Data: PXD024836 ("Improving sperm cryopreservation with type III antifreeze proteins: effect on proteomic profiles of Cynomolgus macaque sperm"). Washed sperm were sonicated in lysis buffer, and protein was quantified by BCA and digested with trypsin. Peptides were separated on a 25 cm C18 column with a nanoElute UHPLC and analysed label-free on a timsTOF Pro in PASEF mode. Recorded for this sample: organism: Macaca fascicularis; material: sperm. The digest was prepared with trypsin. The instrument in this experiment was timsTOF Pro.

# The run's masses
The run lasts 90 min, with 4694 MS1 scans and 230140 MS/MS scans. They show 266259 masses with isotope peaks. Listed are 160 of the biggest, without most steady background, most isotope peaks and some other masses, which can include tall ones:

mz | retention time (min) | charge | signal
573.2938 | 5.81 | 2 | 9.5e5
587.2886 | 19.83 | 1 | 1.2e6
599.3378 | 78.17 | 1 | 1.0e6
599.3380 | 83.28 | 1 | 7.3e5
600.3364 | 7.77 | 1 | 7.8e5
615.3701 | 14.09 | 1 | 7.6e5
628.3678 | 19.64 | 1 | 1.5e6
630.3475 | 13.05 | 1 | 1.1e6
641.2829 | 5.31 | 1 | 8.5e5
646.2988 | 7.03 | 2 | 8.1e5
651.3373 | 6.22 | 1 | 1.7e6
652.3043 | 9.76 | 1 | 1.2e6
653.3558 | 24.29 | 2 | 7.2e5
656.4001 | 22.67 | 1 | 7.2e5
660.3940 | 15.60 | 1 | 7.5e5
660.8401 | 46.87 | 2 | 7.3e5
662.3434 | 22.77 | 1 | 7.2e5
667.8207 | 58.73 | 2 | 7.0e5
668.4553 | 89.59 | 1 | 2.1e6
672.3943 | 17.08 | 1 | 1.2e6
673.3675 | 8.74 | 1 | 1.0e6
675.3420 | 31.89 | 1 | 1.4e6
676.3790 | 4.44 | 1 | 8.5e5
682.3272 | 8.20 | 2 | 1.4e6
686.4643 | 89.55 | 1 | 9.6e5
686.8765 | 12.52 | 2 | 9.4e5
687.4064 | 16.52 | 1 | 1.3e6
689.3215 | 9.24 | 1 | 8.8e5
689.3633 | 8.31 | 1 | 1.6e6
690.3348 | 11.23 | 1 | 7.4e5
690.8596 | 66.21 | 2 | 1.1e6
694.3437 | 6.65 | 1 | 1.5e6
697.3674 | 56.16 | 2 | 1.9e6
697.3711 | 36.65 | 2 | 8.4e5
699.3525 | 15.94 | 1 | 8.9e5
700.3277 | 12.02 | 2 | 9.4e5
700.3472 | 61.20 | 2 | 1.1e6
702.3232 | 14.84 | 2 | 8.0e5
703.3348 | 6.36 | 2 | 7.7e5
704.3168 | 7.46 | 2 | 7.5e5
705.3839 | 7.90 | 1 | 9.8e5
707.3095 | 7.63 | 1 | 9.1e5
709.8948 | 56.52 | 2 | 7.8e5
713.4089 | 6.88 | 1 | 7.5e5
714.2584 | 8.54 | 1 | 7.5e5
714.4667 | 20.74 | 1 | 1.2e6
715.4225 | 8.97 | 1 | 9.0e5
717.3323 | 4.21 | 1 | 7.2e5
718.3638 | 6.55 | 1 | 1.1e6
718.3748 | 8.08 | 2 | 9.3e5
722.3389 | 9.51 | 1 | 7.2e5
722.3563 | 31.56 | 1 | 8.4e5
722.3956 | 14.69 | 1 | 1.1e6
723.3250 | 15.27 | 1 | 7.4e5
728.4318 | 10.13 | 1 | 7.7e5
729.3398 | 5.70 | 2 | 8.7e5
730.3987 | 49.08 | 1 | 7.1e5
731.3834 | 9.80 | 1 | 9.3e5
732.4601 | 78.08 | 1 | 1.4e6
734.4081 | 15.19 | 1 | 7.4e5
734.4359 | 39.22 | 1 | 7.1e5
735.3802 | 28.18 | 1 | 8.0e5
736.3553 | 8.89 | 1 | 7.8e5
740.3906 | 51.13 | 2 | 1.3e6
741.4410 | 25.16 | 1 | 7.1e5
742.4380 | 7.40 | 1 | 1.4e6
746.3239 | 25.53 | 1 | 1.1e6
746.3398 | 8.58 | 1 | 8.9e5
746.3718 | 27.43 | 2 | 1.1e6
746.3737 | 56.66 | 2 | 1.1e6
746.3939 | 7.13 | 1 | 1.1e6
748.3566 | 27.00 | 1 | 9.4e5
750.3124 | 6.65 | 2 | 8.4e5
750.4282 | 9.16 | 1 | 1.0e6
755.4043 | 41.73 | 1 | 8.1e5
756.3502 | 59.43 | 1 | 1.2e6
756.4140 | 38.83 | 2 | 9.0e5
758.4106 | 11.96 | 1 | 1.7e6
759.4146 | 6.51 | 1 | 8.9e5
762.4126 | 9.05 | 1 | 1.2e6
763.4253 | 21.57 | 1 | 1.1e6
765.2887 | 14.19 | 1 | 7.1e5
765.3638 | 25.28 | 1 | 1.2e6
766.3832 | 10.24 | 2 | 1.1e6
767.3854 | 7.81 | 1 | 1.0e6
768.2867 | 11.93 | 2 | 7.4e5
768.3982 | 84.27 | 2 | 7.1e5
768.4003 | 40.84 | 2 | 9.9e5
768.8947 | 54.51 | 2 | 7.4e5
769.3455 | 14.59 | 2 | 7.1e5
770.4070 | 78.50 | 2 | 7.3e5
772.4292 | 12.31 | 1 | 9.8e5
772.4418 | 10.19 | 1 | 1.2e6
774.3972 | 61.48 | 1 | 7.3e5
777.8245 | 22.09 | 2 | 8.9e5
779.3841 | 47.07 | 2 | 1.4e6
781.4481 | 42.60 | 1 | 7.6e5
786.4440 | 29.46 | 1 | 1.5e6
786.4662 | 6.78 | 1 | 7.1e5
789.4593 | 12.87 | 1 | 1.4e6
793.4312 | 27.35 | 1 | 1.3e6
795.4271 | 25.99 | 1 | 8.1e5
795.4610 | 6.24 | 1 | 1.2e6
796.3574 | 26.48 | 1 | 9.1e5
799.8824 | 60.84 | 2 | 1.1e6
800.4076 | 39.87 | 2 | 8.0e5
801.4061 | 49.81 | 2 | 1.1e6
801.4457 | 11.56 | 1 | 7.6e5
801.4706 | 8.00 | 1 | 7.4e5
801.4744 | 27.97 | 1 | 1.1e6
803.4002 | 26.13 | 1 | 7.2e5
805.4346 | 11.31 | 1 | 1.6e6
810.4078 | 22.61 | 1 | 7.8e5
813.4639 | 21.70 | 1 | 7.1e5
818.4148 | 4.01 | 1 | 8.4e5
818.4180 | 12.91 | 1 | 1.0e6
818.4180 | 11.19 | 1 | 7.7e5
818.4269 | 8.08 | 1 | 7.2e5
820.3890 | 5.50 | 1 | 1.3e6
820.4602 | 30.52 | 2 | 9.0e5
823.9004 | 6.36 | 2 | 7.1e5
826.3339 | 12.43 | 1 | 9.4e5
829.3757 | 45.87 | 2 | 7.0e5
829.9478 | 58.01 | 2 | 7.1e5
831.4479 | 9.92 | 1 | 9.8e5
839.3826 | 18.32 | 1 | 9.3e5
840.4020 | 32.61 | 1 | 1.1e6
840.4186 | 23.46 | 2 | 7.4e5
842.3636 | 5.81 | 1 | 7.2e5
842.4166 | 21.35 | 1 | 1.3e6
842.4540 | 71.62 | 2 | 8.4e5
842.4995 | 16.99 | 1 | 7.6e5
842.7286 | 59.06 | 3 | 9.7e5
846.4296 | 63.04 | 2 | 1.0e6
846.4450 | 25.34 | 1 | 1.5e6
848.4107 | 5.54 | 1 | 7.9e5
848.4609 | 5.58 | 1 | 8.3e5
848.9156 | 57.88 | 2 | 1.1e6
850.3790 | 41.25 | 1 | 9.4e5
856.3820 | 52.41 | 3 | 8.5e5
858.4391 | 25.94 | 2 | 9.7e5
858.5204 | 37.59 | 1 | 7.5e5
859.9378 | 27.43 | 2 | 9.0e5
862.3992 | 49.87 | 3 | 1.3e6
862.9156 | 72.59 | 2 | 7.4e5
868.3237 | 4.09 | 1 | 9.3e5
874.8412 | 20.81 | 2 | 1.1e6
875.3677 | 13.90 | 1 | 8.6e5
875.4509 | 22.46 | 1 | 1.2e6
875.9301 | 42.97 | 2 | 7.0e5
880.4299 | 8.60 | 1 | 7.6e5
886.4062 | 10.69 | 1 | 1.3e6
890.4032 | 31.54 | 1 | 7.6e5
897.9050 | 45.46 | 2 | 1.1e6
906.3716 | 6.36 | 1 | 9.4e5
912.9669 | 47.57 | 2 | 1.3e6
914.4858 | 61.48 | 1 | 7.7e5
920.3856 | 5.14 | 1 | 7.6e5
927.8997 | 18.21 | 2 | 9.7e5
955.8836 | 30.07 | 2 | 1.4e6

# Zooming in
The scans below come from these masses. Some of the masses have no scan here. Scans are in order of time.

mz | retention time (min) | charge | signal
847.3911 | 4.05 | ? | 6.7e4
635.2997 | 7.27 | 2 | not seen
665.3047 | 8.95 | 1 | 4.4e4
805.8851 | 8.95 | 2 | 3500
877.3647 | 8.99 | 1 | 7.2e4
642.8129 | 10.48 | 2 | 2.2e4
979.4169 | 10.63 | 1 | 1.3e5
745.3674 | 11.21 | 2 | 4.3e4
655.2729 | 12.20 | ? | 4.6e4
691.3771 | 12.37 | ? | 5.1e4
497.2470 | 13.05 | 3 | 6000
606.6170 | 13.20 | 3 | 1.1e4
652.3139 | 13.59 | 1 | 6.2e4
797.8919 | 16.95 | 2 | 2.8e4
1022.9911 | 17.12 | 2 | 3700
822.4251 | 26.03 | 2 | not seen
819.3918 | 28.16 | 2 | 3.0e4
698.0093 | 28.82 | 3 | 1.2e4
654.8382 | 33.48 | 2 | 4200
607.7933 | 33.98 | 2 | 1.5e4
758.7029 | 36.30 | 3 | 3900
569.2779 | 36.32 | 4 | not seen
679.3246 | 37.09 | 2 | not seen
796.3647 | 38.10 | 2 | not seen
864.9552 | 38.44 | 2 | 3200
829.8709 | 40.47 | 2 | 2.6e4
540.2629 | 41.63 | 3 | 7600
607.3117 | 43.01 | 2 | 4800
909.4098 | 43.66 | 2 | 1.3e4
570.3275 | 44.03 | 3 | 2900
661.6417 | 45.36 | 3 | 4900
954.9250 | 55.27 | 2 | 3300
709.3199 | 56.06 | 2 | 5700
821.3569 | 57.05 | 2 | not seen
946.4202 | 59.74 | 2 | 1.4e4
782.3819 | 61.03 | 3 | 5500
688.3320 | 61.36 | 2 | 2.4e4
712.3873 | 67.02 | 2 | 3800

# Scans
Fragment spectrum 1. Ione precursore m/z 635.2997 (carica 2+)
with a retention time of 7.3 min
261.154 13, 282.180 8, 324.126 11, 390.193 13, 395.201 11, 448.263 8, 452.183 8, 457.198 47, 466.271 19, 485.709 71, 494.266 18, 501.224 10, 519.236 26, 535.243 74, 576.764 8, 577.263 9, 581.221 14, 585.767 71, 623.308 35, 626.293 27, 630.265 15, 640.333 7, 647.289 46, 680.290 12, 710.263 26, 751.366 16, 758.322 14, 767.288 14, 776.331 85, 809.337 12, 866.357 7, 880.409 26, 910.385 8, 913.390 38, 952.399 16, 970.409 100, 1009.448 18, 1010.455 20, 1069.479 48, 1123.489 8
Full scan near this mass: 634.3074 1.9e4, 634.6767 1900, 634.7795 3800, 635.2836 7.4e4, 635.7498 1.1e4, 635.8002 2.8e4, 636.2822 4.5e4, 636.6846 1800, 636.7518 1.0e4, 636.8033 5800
Proposed peptide: VTVGHEQEEGGK
Posterior probability: 99%
Marked peaks:
ion	m/z
y3	261.154
y4	390.193
y5	519.236
y6	647.289
y7	776.331
y8	913.390
y8^2	457.198
y9	970.409
y9^2	485.709
y10	1069.479
y10^2	535.243
y11^2	585.767
b5	494.266
b6	623.308
b7	751.366
b8	880.409
b9	1009.448
b11	1123.489
y5-H2O	501.224
y6-NH3	630.265
y7-H2O	758.322
y9-H2O	952.399
y11-H2O^2	576.764
b3-H2O	282.180
a5	466.271
parent-H2O^2	626.293
GHE internal	324.126
TVGH internal	395.201
GHEQ internal	452.183
y11-H2O^2 isotope	577.263
b9 isotope	1010.455

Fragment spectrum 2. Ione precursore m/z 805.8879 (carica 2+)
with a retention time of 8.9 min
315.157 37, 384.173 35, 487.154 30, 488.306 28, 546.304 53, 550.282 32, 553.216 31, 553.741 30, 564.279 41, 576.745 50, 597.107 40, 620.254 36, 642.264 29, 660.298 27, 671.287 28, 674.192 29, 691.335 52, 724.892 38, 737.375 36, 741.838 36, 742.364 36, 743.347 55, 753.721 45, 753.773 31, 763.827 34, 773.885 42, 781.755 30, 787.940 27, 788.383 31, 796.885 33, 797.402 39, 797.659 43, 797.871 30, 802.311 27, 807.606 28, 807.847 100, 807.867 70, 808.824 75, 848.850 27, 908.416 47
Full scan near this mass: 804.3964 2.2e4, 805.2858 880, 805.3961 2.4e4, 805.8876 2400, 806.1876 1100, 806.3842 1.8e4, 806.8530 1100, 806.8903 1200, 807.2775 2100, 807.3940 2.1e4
Proposed peptide: KVTSM[Oxidation]ESQTDDIIK
Posterior probability: 60%
Marked peaks:
ion	m/z
y4	488.306
y13^2	741.838
b10-NH3^2	553.741
parent-H2O^2	796.885
parent-NH3^2	797.402

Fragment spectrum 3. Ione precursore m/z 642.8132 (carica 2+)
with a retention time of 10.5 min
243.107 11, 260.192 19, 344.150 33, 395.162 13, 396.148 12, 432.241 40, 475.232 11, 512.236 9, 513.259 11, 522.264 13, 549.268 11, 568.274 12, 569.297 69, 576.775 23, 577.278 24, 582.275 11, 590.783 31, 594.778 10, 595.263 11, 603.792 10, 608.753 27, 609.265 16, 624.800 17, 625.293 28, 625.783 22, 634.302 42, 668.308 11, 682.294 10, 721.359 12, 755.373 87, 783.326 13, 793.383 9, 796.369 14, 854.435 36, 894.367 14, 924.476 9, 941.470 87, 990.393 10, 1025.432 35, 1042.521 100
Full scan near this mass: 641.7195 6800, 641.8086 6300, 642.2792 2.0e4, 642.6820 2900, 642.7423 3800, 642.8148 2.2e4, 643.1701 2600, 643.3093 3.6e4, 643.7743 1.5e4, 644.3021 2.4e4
Proposed peptide: NQTSVWHGDIK
Posterior probability: 99%
Marked peaks:
ion	m/z
y2	260.192
y4	432.241
y5	569.297
y6	755.373
y7	854.435
y8	941.470
y9	1042.521
b2	243.107
b3	344.150
b9	1025.432
y10-NH3^2	577.278
b5-H2O	512.236
parent-NH3^2	634.302

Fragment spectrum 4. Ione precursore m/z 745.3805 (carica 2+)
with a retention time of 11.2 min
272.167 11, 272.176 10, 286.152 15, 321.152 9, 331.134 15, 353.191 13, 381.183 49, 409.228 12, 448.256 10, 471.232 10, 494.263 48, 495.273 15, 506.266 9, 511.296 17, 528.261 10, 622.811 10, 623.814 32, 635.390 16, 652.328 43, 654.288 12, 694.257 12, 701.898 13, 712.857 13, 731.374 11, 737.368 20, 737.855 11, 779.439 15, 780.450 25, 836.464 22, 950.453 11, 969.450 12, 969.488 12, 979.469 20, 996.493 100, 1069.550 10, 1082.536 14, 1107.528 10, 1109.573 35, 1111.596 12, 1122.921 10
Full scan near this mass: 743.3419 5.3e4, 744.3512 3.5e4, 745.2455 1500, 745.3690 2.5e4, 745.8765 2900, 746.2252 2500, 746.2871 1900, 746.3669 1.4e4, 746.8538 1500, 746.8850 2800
Proposed peptide: SVGHIC[Carbamidomethyl]GGSLIHPR
Posterior probability: 99%
Marked peaks:
ion	m/z
y2	272.167
y3	409.228
y5	635.390
y7	779.439
y8	836.464
y9	996.493
y10	1109.573
y11^2	623.814
y12^2	652.328
b4	381.183
b5	494.263
b6	654.288
y9-NH3	979.469
a4	353.191

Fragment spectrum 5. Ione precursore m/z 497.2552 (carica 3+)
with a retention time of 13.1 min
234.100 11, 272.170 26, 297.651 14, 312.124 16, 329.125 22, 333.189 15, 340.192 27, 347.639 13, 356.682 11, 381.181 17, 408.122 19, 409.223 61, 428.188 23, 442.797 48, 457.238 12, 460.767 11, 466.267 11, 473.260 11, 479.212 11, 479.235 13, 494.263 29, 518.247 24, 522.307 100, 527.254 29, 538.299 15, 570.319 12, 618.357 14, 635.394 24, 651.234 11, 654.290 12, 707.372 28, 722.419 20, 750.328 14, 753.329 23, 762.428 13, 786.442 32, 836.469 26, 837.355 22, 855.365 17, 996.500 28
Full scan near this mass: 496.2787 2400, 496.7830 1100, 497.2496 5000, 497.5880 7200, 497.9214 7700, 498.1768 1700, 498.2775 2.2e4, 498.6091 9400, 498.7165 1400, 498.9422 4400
The same neutral mass as scan 4, at another charge, but 2 min later. The peaks in common include that scan's b4, b5, b6, y2, y3, y5, y8 and y9.
Proposed peptide: SVGHIC[Carbamidomethyl]GGSLIHPR
Posterior probability: 99%
Marked peaks:
ion	m/z
y2	272.170
y3	409.223
y4	522.307
y5	635.394
y6	722.419
y8	836.469
y9	996.500
b4	381.181
b5	494.263
b6	654.290
b9	855.365
b9^2	428.188
y5-NH3	618.357
y7-NH3	762.428
b8-H2O	750.328
b9-H2O	837.355
a5	466.267

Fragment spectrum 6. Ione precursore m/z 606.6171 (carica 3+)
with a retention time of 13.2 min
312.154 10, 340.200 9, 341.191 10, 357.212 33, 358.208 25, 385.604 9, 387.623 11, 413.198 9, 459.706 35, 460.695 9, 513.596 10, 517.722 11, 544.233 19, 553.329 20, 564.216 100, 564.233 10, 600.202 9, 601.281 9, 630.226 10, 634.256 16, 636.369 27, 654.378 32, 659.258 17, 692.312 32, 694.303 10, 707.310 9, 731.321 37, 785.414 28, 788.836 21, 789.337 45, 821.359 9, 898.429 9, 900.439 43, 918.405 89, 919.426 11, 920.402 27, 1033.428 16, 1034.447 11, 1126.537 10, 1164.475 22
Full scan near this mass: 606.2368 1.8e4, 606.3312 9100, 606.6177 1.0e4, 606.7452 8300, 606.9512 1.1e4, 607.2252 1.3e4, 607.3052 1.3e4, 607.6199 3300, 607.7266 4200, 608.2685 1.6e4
Proposed peptide: KIDPVTMDPEKPC[Carbamidomethyl]C[Carbamidomethyl]K
Posterior probability: 99%
Marked peaks:
ion	m/z
y4	564.216
y5	692.312
y6	821.359
y7	918.405
y7^2	459.706
y8	1033.428
y9	1164.475
y12^2	731.321
y13^2	788.836
b3	357.212
b5	553.329
b6	654.378
b7	785.414
b8	900.439
b10	1126.537
b6-H2O	636.369
DPV internal	312.154
DPVT internal	413.198

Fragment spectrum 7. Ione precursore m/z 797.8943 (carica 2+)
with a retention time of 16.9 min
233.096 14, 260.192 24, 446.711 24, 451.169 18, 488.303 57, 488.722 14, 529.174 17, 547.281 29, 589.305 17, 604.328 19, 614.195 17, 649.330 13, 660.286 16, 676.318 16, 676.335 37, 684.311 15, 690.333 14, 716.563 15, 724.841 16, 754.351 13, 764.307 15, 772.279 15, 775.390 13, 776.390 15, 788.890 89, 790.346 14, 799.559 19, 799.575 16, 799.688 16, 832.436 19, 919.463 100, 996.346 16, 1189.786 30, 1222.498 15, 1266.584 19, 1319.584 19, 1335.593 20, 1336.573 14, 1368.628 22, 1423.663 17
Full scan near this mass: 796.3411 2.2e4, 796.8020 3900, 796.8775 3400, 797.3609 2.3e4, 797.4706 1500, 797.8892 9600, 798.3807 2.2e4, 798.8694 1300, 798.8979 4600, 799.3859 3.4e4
Proposed peptide: KVTSMESQTDDIIK
Posterior probability: 99%
Marked peaks:
ion	m/z
y2	260.192
y4	488.303
y7	832.436
y8	919.463
y11	1266.584
y12^2	684.311
b5	547.281
b6	676.335
b11	1222.498
b12	1335.593
b13^2	724.841
parent-H2O^2	788.890

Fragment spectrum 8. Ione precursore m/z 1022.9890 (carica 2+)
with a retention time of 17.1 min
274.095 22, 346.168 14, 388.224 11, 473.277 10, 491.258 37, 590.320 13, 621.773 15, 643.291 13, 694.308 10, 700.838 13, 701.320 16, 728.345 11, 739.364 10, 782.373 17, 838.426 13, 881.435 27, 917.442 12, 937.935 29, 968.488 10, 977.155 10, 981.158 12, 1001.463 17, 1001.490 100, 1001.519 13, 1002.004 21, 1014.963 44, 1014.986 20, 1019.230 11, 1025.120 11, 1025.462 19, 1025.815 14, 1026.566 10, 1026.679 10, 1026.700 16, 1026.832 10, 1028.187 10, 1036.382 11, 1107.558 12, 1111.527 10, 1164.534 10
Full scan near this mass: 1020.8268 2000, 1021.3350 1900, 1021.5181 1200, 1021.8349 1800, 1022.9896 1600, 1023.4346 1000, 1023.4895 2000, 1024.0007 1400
Proposed peptide: unknown

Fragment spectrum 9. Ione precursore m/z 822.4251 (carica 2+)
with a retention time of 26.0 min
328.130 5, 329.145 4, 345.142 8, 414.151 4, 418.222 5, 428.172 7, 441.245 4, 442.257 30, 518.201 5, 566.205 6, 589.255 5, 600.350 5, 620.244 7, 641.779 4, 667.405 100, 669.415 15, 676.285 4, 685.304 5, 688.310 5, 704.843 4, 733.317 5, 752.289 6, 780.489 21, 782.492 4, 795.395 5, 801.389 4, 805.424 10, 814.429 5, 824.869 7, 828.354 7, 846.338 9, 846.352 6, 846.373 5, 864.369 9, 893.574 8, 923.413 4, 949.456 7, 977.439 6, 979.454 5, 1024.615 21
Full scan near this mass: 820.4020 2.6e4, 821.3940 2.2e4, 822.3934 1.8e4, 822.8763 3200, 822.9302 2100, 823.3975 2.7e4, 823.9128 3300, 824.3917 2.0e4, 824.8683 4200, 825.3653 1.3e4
Proposed peptide: GEASTSSMLIPKPPTK
Posterior probability: 90%
Marked peaks:
ion	m/z
y4	442.257
y6	667.405
y7	780.489
y8	893.574
y9	1024.615
b4	345.142
b7	620.244
b9	864.369
b10	977.439
b5-H2O	428.172
b9-H2O	846.373
a10	949.456

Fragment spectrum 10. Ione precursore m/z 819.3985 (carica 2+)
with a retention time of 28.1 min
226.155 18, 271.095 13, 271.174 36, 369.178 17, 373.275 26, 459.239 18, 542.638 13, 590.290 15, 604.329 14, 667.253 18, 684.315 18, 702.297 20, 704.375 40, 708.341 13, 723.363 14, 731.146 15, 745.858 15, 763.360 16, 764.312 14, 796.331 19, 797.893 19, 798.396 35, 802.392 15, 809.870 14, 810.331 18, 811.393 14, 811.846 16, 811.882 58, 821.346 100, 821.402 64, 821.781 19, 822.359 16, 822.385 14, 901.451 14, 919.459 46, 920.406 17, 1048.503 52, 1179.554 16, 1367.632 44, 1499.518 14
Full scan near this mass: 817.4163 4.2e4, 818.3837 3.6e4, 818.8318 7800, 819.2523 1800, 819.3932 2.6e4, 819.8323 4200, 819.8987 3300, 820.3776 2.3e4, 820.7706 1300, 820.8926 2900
Proposed peptide: K[Carbamyl]VTSMESQTDDIIK
Posterior probability: 40%
Marked peaks:
ion	m/z
y3	373.275
y6	704.375
y8	919.459
y9	1048.503
y10	1179.554
y12	1367.632
y12^2	684.315
b2	271.174
b5	590.290
y8-H2O	901.451
b6-NH3	702.297

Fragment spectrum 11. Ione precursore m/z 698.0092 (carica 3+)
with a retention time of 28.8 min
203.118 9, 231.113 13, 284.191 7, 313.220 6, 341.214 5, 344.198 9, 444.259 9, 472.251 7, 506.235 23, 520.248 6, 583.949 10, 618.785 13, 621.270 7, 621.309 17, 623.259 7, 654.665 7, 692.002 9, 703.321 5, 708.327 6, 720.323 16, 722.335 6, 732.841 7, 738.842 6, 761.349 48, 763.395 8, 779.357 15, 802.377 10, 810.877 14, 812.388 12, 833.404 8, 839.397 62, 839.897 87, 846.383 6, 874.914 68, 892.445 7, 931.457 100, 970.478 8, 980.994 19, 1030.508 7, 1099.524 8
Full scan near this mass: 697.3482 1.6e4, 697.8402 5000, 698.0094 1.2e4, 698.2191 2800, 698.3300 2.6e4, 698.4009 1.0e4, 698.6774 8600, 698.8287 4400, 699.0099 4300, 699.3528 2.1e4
Proposed peptide: MVLAGVGVEHEHLVDC[Carbamidomethyl]AQK
Posterior probability: 99%
Marked peaks:
ion	m/z
y4	506.235
y5	621.270
y6	720.323
y7	833.404
y8	970.478
y9	1099.524
y10^2	618.785
y12^2	732.841
y13^2	761.349
y14^2	810.877
y15^2	839.397
y16^2	874.914
y17^2	931.457
y18^2	980.994
b2	231.113
b3	344.198
b5	472.251
y6-NH3	703.321
y14-NH3^2	802.377
b12-H2O^2	621.309
a2	203.118
a5	444.259
parent-H2O^3	692.002
VLAG internal	341.214
y15^2 isotope	839.897

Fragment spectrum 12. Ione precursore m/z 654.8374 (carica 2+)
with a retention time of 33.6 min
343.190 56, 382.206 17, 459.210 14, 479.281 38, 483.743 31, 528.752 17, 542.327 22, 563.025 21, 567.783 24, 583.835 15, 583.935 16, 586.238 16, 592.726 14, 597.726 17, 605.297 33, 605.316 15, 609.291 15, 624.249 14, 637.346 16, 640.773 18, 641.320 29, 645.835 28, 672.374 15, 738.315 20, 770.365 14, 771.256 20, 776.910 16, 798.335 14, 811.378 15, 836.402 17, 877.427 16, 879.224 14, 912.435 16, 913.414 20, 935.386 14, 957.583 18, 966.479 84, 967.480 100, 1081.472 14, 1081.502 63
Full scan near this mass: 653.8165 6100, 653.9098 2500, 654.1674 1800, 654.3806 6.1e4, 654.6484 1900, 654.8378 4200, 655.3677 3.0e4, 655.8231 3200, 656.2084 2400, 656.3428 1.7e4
Proposed peptide: VKDPVEDELHK
Posterior probability: 99%
Marked peaks:
ion	m/z
y5	641.320
y6	770.365
y8	966.479
y8^2	483.743
y9	1081.502
y10^2	605.316
b3	343.190
b8	912.435
parent-H2O^2	645.835
y8 isotope	967.480

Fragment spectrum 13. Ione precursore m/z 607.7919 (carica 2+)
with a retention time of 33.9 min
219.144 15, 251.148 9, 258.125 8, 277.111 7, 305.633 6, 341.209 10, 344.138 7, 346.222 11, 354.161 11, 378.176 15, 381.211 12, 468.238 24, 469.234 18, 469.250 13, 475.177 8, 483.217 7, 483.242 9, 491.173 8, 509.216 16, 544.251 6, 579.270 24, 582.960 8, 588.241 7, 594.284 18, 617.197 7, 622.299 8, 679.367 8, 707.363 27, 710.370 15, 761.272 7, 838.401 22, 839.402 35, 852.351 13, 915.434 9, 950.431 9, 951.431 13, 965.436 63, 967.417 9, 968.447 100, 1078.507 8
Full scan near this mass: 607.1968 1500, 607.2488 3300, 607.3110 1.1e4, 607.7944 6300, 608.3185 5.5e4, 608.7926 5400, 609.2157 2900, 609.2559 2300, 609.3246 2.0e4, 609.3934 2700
Proposed peptide: FVEELESYAK
Posterior probability: 99%
Marked peaks:
ion	m/z
y3	381.211
y4	468.238
y6	710.370
y7	839.402
y8	968.447
y5-H2O	579.270
y8-H2O	950.431
y8-NH3	951.431
a2	219.144
Probably co-isolated: HILDDIMC[Carbamidomethyl]AK, 2+, precursor 608.29. Ions: b2 251.148, y3 378.176, y4 509.216, b5 594.284, y5 622.299, b6 707.363, b7 838.401, y7 852.351, y8 965.436

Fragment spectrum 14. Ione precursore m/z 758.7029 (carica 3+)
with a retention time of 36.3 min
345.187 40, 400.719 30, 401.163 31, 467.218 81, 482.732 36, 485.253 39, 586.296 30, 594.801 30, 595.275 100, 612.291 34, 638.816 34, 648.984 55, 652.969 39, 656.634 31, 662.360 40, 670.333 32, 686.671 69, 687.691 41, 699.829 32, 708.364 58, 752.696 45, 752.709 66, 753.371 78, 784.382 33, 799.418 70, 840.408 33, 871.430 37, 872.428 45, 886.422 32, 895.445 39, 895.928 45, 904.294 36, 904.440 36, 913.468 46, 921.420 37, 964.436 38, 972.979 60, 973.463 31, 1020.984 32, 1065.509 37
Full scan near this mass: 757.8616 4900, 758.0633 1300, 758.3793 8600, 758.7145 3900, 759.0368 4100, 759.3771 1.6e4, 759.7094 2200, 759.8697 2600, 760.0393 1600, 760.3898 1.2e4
Proposed peptide: SELHQLYQSQFNHLDSLSK
Posterior probability: 99%
Marked peaks:
ion	m/z
y6	662.360
y7	799.418
y8	913.468
y10^2	594.801
y14^2	840.408
y15^2	904.440
y16^2	972.979
y16^3	648.984
y17^3	686.671
b4	467.218
b5	595.275
b6	708.364
b7	871.430
b16^2	964.436
b17^2	1020.984
y10-NH3^2	586.296
y15-H2O^2	895.445
y15-NH3^2	895.928
parent-H2O^3	752.709

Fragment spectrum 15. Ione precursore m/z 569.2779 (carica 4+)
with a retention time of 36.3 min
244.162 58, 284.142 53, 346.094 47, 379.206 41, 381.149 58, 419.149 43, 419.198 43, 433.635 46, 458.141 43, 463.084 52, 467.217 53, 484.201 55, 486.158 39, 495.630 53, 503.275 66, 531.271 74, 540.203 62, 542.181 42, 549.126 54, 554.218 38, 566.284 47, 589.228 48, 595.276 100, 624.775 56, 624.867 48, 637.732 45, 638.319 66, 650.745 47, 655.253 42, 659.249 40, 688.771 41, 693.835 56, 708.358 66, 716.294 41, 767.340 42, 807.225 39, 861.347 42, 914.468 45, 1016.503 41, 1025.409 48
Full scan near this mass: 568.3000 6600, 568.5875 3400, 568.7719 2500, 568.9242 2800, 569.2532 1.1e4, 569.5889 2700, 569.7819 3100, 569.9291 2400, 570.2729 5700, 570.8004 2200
Same neutral mass as scan 14, at another charge and at about the same time. Recurring here: scan 14's b4, b5 and b6.
Proposed peptide: SELHQLYQSQFNHLDSLSK
Posterior probability: 60%
Marked peaks:
ion	m/z
y11^2	638.319
b4	467.217
b5	595.276
b6	708.358
y5-H2O	531.271
y12-NH3^2	693.835
LHQ internal	379.206

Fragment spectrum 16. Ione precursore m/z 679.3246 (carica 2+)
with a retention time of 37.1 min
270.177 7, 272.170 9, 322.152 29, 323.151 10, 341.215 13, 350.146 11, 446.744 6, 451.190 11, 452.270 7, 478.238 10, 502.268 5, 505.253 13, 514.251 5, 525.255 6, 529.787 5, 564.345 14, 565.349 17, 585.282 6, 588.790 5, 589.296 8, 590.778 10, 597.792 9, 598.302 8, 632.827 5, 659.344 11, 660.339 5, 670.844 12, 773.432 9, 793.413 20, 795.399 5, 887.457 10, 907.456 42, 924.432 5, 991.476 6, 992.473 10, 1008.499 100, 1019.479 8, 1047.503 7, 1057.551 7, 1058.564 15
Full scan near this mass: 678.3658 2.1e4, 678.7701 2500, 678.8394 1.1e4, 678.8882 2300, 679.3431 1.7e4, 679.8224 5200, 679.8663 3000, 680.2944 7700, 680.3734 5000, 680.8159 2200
Proposed peptide: YWTNNDLYIR
Posterior probability: 99%
Marked peaks:
ion	m/z
y4	564.345
y6	793.413
y7	907.456
y8	1008.499
y9^2	597.792
b2	350.146
b3	451.190
y8-NH3	991.476
y9-H2O^2	588.790
a2	322.152

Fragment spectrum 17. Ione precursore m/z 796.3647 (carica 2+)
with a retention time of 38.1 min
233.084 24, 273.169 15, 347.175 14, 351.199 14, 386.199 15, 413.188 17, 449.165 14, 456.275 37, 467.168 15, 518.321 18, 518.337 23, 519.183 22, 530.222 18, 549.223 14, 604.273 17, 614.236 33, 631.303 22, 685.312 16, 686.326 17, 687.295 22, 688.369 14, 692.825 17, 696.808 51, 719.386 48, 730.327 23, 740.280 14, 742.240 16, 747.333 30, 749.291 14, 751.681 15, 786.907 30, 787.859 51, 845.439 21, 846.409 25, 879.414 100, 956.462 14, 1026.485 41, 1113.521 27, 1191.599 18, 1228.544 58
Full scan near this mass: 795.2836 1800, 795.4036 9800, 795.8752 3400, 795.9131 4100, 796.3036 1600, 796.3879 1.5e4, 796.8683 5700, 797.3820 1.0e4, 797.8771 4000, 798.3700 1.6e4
Proposed peptide: VTYDSFC[Carbamidomethyl]SN[Deamidated]GVTLK
Posterior probability: 50%
Marked peaks:
ion	m/z
y7	719.386
y8	879.414
y9	1026.485
y10	1113.521
y11	1228.544
y7-H2O^2	351.199
y12-H2O^2	687.295
parent-NH3^2	787.859

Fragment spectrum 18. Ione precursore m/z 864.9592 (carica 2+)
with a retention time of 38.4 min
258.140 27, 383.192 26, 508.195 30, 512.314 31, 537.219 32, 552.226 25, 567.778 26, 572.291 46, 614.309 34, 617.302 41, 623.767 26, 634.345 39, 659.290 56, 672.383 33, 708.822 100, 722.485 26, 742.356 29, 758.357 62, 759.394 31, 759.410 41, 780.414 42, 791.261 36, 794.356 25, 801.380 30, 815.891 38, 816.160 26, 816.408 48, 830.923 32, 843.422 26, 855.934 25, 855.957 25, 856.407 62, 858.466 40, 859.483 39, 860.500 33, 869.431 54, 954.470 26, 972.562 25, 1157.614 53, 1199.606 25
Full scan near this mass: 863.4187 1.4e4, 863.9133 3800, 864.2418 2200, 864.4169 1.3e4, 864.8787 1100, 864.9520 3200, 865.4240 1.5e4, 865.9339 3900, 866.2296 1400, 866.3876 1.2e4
Proposed peptide: VASVSQN[Deamidated]AIVSAAGNIAR
Posterior probability: 75%
Marked peaks:
ion	m/z
y7	672.383
y8	759.410
y9	858.466
y12	1157.614
b3	258.140
b6	572.291
b8	758.357
b13	1199.606
y13-H2O^2	634.345
parent-H2O^2	855.957

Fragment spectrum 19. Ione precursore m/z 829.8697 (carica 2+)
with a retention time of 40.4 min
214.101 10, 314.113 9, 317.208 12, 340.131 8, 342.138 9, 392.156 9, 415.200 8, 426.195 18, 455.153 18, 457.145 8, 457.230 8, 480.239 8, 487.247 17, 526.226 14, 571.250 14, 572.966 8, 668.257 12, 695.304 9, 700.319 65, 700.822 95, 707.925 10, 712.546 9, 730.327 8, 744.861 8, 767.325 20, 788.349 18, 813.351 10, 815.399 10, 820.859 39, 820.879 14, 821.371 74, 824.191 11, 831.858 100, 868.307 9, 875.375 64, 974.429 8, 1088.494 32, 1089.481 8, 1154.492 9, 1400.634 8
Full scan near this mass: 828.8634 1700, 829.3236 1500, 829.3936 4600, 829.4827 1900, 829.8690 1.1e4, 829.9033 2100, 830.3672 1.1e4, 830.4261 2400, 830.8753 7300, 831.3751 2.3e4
Proposed peptide: QMPDVNVSWDGEGPK
Posterior probability: 90%
Marked peaks:
ion	m/z
y5	487.247
y7	788.349
y8	875.375
y10	1088.494
y13^2	700.319
b5	571.250
b3-NH3	340.131
b4-NH3	455.153
b6-NH3	668.257
b7-NH3	767.325
b10-H2O	1154.492
parent-H2O^2	820.859
parent-NH3^2	821.371
PDVN internal	426.195
y13^2 isotope	700.822

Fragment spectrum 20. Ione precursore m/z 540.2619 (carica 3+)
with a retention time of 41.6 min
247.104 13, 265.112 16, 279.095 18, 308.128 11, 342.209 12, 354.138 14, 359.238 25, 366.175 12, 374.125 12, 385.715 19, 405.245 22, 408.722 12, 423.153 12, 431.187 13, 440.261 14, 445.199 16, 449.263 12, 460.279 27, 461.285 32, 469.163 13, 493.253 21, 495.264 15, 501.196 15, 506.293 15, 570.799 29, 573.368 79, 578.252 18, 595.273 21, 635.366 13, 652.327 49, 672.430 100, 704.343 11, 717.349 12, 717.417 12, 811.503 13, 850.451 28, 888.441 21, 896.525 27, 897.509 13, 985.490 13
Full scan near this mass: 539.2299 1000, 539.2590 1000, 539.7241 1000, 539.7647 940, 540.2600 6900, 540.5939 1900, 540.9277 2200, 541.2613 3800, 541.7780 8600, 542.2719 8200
Proposed peptide: WEYDESHVITALR
Posterior probability: 99%
Marked peaks:
ion	m/z
y3	359.238
y4	460.279
y5	573.368
y6	672.430
y7^2	405.245
y8	896.525
y10^2	570.799
y11^2	652.327
y3-NH3	342.209
y8-NH3^2	440.261
YD internal	279.095
ESH internal	354.138
DESH internal	469.163

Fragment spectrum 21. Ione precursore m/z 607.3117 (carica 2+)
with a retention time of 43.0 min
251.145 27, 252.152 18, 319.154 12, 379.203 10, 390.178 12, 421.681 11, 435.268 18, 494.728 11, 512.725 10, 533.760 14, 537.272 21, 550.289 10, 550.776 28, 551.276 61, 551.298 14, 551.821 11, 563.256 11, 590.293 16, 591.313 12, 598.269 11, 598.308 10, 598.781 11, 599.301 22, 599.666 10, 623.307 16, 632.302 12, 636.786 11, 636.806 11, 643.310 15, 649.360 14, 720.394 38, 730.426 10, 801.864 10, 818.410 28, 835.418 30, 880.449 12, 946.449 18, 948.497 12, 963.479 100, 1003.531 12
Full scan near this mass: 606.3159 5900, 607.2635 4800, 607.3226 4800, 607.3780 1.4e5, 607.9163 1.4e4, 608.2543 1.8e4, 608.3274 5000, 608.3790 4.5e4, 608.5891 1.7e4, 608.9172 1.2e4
Proposed peptide: LHQDAVDLFR
Posterior probability: 99%
Marked peaks:
ion	m/z
y3	435.268
y4	550.289
y5	649.360
y6	720.394
y7	835.418
y8	963.479
y9^2	550.776
b2	251.145
b3	379.203
b7^2	390.178
y7-NH3	818.410
y8-NH3	946.449
parent-H2O^2	598.308

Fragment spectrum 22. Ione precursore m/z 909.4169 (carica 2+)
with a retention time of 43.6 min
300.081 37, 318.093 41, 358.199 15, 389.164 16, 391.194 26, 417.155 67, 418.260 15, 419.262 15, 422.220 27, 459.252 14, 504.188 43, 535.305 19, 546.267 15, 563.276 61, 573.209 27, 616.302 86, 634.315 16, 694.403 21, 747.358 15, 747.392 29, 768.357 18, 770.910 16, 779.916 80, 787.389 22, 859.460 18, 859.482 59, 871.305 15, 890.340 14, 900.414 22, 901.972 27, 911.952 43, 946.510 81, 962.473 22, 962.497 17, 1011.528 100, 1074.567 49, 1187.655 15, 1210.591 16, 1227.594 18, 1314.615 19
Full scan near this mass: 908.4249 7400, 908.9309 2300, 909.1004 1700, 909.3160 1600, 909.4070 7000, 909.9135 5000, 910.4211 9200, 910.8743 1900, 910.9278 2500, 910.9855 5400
Proposed peptide: DSDVSSSETESYLASLK
Posterior probability: 90%
Marked peaks:
ion	m/z
y4	418.260
y6	694.403
y9	1011.528
y11	1227.594
y12	1314.615
b3	318.093
b4	417.155
b5	504.188
b3-H2O	300.081
b6-H2O	573.209
a4	389.164

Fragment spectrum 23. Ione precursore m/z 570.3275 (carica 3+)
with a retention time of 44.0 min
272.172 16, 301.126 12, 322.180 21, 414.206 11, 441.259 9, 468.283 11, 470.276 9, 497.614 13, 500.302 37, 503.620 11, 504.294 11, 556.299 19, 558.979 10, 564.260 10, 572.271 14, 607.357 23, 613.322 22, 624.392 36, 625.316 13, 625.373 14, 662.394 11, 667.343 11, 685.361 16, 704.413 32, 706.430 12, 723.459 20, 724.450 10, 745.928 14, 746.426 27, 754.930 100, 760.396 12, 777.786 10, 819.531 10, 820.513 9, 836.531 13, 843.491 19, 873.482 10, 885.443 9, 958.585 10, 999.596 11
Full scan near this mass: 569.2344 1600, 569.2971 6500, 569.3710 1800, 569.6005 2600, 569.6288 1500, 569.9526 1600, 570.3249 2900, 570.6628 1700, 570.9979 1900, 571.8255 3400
Proposed peptide: SLTSALHYLVPVRPR
Posterior probability: 99%
Marked peaks:
ion	m/z
y2	272.172
y5	624.392
y6	723.459
y7	836.531
y8	999.596
y8^2	500.302
y10^2	625.373
y12^2	704.413
y13^2	754.930
y13^3	503.620
y5-NH3	607.357
y6-NH3	706.430
y7-NH3	819.531
y13-H2O^2	745.928
y13-NH3^2	746.426
HY internal	301.126
LHY internal	414.206

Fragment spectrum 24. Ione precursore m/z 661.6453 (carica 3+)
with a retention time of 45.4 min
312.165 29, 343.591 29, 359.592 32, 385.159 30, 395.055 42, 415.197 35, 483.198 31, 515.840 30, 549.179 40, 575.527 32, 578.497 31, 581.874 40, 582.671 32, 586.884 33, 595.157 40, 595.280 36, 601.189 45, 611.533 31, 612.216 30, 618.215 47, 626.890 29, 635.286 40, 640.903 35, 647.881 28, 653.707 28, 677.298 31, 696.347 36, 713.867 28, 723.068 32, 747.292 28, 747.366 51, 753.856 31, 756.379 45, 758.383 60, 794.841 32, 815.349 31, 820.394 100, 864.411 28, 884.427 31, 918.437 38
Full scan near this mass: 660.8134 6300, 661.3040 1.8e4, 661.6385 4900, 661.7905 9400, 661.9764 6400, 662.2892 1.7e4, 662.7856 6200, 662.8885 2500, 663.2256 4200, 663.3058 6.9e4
Proposed peptide: none found

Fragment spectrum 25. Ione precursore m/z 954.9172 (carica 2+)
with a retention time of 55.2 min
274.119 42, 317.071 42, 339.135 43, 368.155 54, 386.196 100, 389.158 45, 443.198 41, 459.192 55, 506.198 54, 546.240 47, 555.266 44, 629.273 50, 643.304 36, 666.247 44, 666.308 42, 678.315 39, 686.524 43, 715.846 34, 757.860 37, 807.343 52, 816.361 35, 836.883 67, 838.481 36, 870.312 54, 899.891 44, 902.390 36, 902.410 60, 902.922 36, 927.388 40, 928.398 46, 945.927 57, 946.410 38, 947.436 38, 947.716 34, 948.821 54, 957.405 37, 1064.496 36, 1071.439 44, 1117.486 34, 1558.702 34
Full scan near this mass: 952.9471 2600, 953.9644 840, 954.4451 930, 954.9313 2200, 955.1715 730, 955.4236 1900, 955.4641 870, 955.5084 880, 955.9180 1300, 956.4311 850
Proposed peptide: NHSVAESLNYVASWNMS
Posterior probability: 85%
Marked peaks:
ion	m/z
y8	957.405
y9	1071.439
b3	339.135
b12^2	643.304
b14	1558.702
b15^2	836.883
b16^2	902.410
b13-NH3^2	678.315
parent-H2O^2	945.927
parent-NH3^2	946.410
ASWN internal	459.192

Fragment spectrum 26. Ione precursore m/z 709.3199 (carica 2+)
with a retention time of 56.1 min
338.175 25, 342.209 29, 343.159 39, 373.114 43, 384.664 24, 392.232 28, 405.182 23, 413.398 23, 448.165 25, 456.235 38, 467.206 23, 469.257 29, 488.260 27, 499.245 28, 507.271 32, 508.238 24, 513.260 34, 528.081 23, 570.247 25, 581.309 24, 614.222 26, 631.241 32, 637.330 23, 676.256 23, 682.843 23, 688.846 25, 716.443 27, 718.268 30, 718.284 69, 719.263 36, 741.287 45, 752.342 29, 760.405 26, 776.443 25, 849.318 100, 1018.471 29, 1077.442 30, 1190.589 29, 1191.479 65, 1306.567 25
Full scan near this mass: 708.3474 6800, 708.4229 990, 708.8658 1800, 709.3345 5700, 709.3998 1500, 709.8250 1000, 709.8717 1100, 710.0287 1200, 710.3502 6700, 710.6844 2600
Proposed peptide: ILDNLMSDLSC[Carbamidomethyl]H
Posterior probability: 85%
Marked peaks:
ion	m/z
y5	631.241
y6	718.284
y7	849.318
y10	1191.479
b3	342.209
LDN internal	343.159

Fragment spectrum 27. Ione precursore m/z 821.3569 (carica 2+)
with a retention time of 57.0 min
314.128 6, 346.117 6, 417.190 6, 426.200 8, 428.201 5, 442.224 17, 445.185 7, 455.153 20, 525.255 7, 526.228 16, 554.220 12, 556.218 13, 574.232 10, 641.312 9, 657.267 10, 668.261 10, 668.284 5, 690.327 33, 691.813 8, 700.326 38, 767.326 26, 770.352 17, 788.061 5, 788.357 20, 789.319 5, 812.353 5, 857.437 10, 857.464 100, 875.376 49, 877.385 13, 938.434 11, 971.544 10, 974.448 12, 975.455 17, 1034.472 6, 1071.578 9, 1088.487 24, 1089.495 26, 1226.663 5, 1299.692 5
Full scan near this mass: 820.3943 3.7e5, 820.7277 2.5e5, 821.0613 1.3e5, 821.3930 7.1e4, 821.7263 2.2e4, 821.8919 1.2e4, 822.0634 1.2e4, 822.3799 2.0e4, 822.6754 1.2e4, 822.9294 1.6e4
Relative to scan 19, the neutral mass is about 17.03 Da lighter. Recurring here: that scan's y8 and y10. Shifted by that mass: that scan's b5 to 554.220.
Proposed peptide: [Gln->pyro-Glu]-QMPDVNVSWDGEGPK
Posterior probability: 90%
Marked peaks:
ion	m/z
y8	875.376
y9	974.448
y10	1088.487
b4	455.153
b5	554.220
b6	668.261
b7	767.326
a5	526.228
parent-H2O^2	812.353
y10 isotope	1089.495

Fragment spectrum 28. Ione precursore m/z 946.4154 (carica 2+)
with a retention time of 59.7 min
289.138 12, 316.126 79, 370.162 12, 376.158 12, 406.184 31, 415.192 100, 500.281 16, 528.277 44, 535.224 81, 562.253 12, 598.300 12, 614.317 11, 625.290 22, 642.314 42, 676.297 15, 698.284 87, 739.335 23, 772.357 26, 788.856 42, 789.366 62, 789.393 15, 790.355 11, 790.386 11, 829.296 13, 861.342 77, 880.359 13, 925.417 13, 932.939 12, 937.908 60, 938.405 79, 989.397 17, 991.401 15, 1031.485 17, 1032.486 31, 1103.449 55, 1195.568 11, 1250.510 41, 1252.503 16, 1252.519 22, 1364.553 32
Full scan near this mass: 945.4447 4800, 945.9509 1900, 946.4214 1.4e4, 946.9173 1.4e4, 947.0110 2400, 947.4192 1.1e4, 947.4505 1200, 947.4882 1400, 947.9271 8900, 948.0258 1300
Proposed peptide: WEVLNFNQYYEAC[Carbamidomethyl]R
Posterior probability: 99%
Marked peaks:
ion	m/z
y3	406.184
y4	535.224
y5	698.284
y6	861.342
y7	989.397
y8	1103.449
y9	1250.510
y10	1364.553
y12^2	788.856
b2	316.126
b3	415.192
b4	528.277
b5	642.314
b6	789.393
b8	1031.485
b5-NH3	625.290
b6-NH3	772.357
a4	500.281
parent-NH3^2	937.908
NFN internal	376.158
parent-NH3^2 isotope	938.405

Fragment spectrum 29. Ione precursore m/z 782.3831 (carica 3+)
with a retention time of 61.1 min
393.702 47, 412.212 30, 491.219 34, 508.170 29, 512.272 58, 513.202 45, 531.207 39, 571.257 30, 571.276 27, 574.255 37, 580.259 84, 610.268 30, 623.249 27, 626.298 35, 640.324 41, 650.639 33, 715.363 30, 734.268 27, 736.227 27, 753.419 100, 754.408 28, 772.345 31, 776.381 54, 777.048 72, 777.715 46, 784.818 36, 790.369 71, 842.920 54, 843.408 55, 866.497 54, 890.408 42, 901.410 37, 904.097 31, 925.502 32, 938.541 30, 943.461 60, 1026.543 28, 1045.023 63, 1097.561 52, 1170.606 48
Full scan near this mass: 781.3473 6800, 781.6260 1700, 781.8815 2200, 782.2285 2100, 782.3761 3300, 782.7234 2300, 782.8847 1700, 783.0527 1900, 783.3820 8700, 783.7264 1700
Proposed peptide: QQGFSLEQTSAAC[Carbamidomethyl]ALLQDLHK
Posterior probability: 90%
Marked peaks:
ion	m/z
y4	512.272
y6	753.419
y7	866.497
y9	1097.561
y15^2	842.920
y19^2	1045.023
b7	790.369
b5-NH3	531.207
b7-H2O	772.345
b8-NH3	901.410
parent-H2O^3	776.381

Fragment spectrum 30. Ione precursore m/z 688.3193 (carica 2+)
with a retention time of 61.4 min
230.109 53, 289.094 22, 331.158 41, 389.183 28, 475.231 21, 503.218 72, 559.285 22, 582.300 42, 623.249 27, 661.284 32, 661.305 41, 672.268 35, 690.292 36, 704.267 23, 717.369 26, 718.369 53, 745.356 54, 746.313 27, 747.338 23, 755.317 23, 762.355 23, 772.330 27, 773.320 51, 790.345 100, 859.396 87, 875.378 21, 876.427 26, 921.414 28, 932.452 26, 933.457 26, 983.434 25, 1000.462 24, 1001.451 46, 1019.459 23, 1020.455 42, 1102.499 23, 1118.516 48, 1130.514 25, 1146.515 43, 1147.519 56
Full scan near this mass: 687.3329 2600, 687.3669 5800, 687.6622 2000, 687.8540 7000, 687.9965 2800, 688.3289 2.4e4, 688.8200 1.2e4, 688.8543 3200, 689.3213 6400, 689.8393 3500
Proposed peptide: LGWPQYNWTPN
Posterior probability: 99%
Marked peaks:
ion	m/z
y2	230.109
y3	331.158
y8	1019.459
b5	582.300
b6	745.356
b7	859.396
b9	1146.515
y8-H2O	1001.451
PQYN internal	503.218
PQYNWT internal	790.345
b9 isotope	1147.519

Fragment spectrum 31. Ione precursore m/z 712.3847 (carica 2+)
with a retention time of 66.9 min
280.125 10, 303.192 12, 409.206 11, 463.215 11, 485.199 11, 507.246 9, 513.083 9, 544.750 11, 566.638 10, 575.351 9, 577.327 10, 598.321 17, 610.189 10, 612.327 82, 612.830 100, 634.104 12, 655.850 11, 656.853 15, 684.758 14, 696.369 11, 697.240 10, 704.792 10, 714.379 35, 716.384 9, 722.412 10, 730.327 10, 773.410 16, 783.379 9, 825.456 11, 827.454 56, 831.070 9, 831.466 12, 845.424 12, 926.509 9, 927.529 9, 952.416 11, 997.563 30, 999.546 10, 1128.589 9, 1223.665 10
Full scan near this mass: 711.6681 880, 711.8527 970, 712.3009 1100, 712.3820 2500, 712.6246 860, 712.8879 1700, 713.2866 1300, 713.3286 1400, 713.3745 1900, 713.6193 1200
Proposed peptide: LSPEAVLFTYVGK
Posterior probability: 85%
Marked peaks:
ion	m/z
y6	714.379
y7	827.454
y9	997.563
y11	1223.665
y11^2	612.327
y12^2	655.850
y6-H2O	696.369
b4-H2O	409.206
y11^2 isotope	612.830

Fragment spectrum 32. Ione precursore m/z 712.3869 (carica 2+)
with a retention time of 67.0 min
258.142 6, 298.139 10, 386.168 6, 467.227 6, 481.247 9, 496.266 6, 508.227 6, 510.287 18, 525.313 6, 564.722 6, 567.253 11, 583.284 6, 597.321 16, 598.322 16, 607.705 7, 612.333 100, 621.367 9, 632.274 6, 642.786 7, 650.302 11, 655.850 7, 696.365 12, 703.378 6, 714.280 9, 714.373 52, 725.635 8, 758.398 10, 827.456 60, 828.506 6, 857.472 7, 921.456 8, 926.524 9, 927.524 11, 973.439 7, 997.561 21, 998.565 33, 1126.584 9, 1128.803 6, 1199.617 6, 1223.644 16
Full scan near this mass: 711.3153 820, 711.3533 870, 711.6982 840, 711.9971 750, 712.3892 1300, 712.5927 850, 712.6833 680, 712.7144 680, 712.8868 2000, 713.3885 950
The same precursor as scan 31 and at about the same time. The peaks in common include that scan's y6, y7, y9, y11, y11^2 and y12^2.
Proposed peptide: LSPEAVLFTYVGK
Posterior probability: 99%
Marked peaks:
ion	m/z
y6	714.373
y7	827.456
y8	926.524
y9	997.561
y10	1126.584
y11	1223.644
y11^2	612.333
y12^2	655.850
b6	597.321
b8	857.472
y6-H2O	696.365
parent-H2O^2	703.378
PEA internal	298.139
PEAVL internal	510.287
y8 isotope	927.524

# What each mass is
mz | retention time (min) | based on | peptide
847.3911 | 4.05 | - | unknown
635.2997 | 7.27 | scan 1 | VTVGHEQEEGGK
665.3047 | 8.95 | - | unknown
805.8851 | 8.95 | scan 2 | KVTSM[Oxidation]ESQTDDIIK (uncertain)
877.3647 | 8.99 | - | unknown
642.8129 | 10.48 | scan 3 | NQTSVWHGDIK
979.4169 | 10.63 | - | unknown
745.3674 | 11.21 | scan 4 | SVGHIC[Carbamidomethyl]GGSLIHPR
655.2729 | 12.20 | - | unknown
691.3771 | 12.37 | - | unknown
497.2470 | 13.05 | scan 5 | SVGHIC[Carbamidomethyl]GGSLIHPR
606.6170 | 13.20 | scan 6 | KIDPVTMDPEKPC[Carbamidomethyl]C[Carbamidomethyl]K
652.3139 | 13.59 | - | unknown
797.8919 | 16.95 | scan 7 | KVTSMESQTDDIIK
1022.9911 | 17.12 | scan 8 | unknown
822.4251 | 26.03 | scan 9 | GEASTSSMLIPKPPTK
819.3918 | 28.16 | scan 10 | K[Carbamyl]VTSMESQTDDIIK (only a guess)
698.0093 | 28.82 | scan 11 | MVLAGVGVEHEHLVDC[Carbamidomethyl]AQK
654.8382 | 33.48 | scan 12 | VKDPVEDELHK
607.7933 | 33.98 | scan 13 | FVEELESYAK
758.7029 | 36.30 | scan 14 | SELHQLYQSQFNHLDSLSK
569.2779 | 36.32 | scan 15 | SELHQLYQSQFNHLDSLSK (uncertain)
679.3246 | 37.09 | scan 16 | YWTNNDLYIR
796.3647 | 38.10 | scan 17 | VTYDSFC[Carbamidomethyl]SN[Deamidated]GVTLK (uncertain)
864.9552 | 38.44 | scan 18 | VASVSQN[Deamidated]AIVSAAGNIAR (uncertain)
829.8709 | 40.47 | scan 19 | QMPDVNVSWDGEGPK
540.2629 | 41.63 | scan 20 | WEYDESHVITALR
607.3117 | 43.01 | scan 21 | LHQDAVDLFR
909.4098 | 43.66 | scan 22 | DSDVSSSETESYLASLK
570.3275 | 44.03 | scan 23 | SLTSALHYLVPVRPR
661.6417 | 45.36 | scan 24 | unknown
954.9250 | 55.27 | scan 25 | NHSVAESLNYVASWNMS
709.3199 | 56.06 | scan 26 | ILDNLMSDLSC[Carbamidomethyl]H
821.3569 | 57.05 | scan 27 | [Gln->pyro-Glu]-QMPDVNVSWDGEGPK
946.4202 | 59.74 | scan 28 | WEVLNFNQYYEAC[Carbamidomethyl]R
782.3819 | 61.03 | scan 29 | QQGFSLEQTSAAC[Carbamidomethyl]ALLQDLHK
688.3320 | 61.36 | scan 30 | LGWPQYNWTPN
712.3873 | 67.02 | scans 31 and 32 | LSPEAVLFTYVGK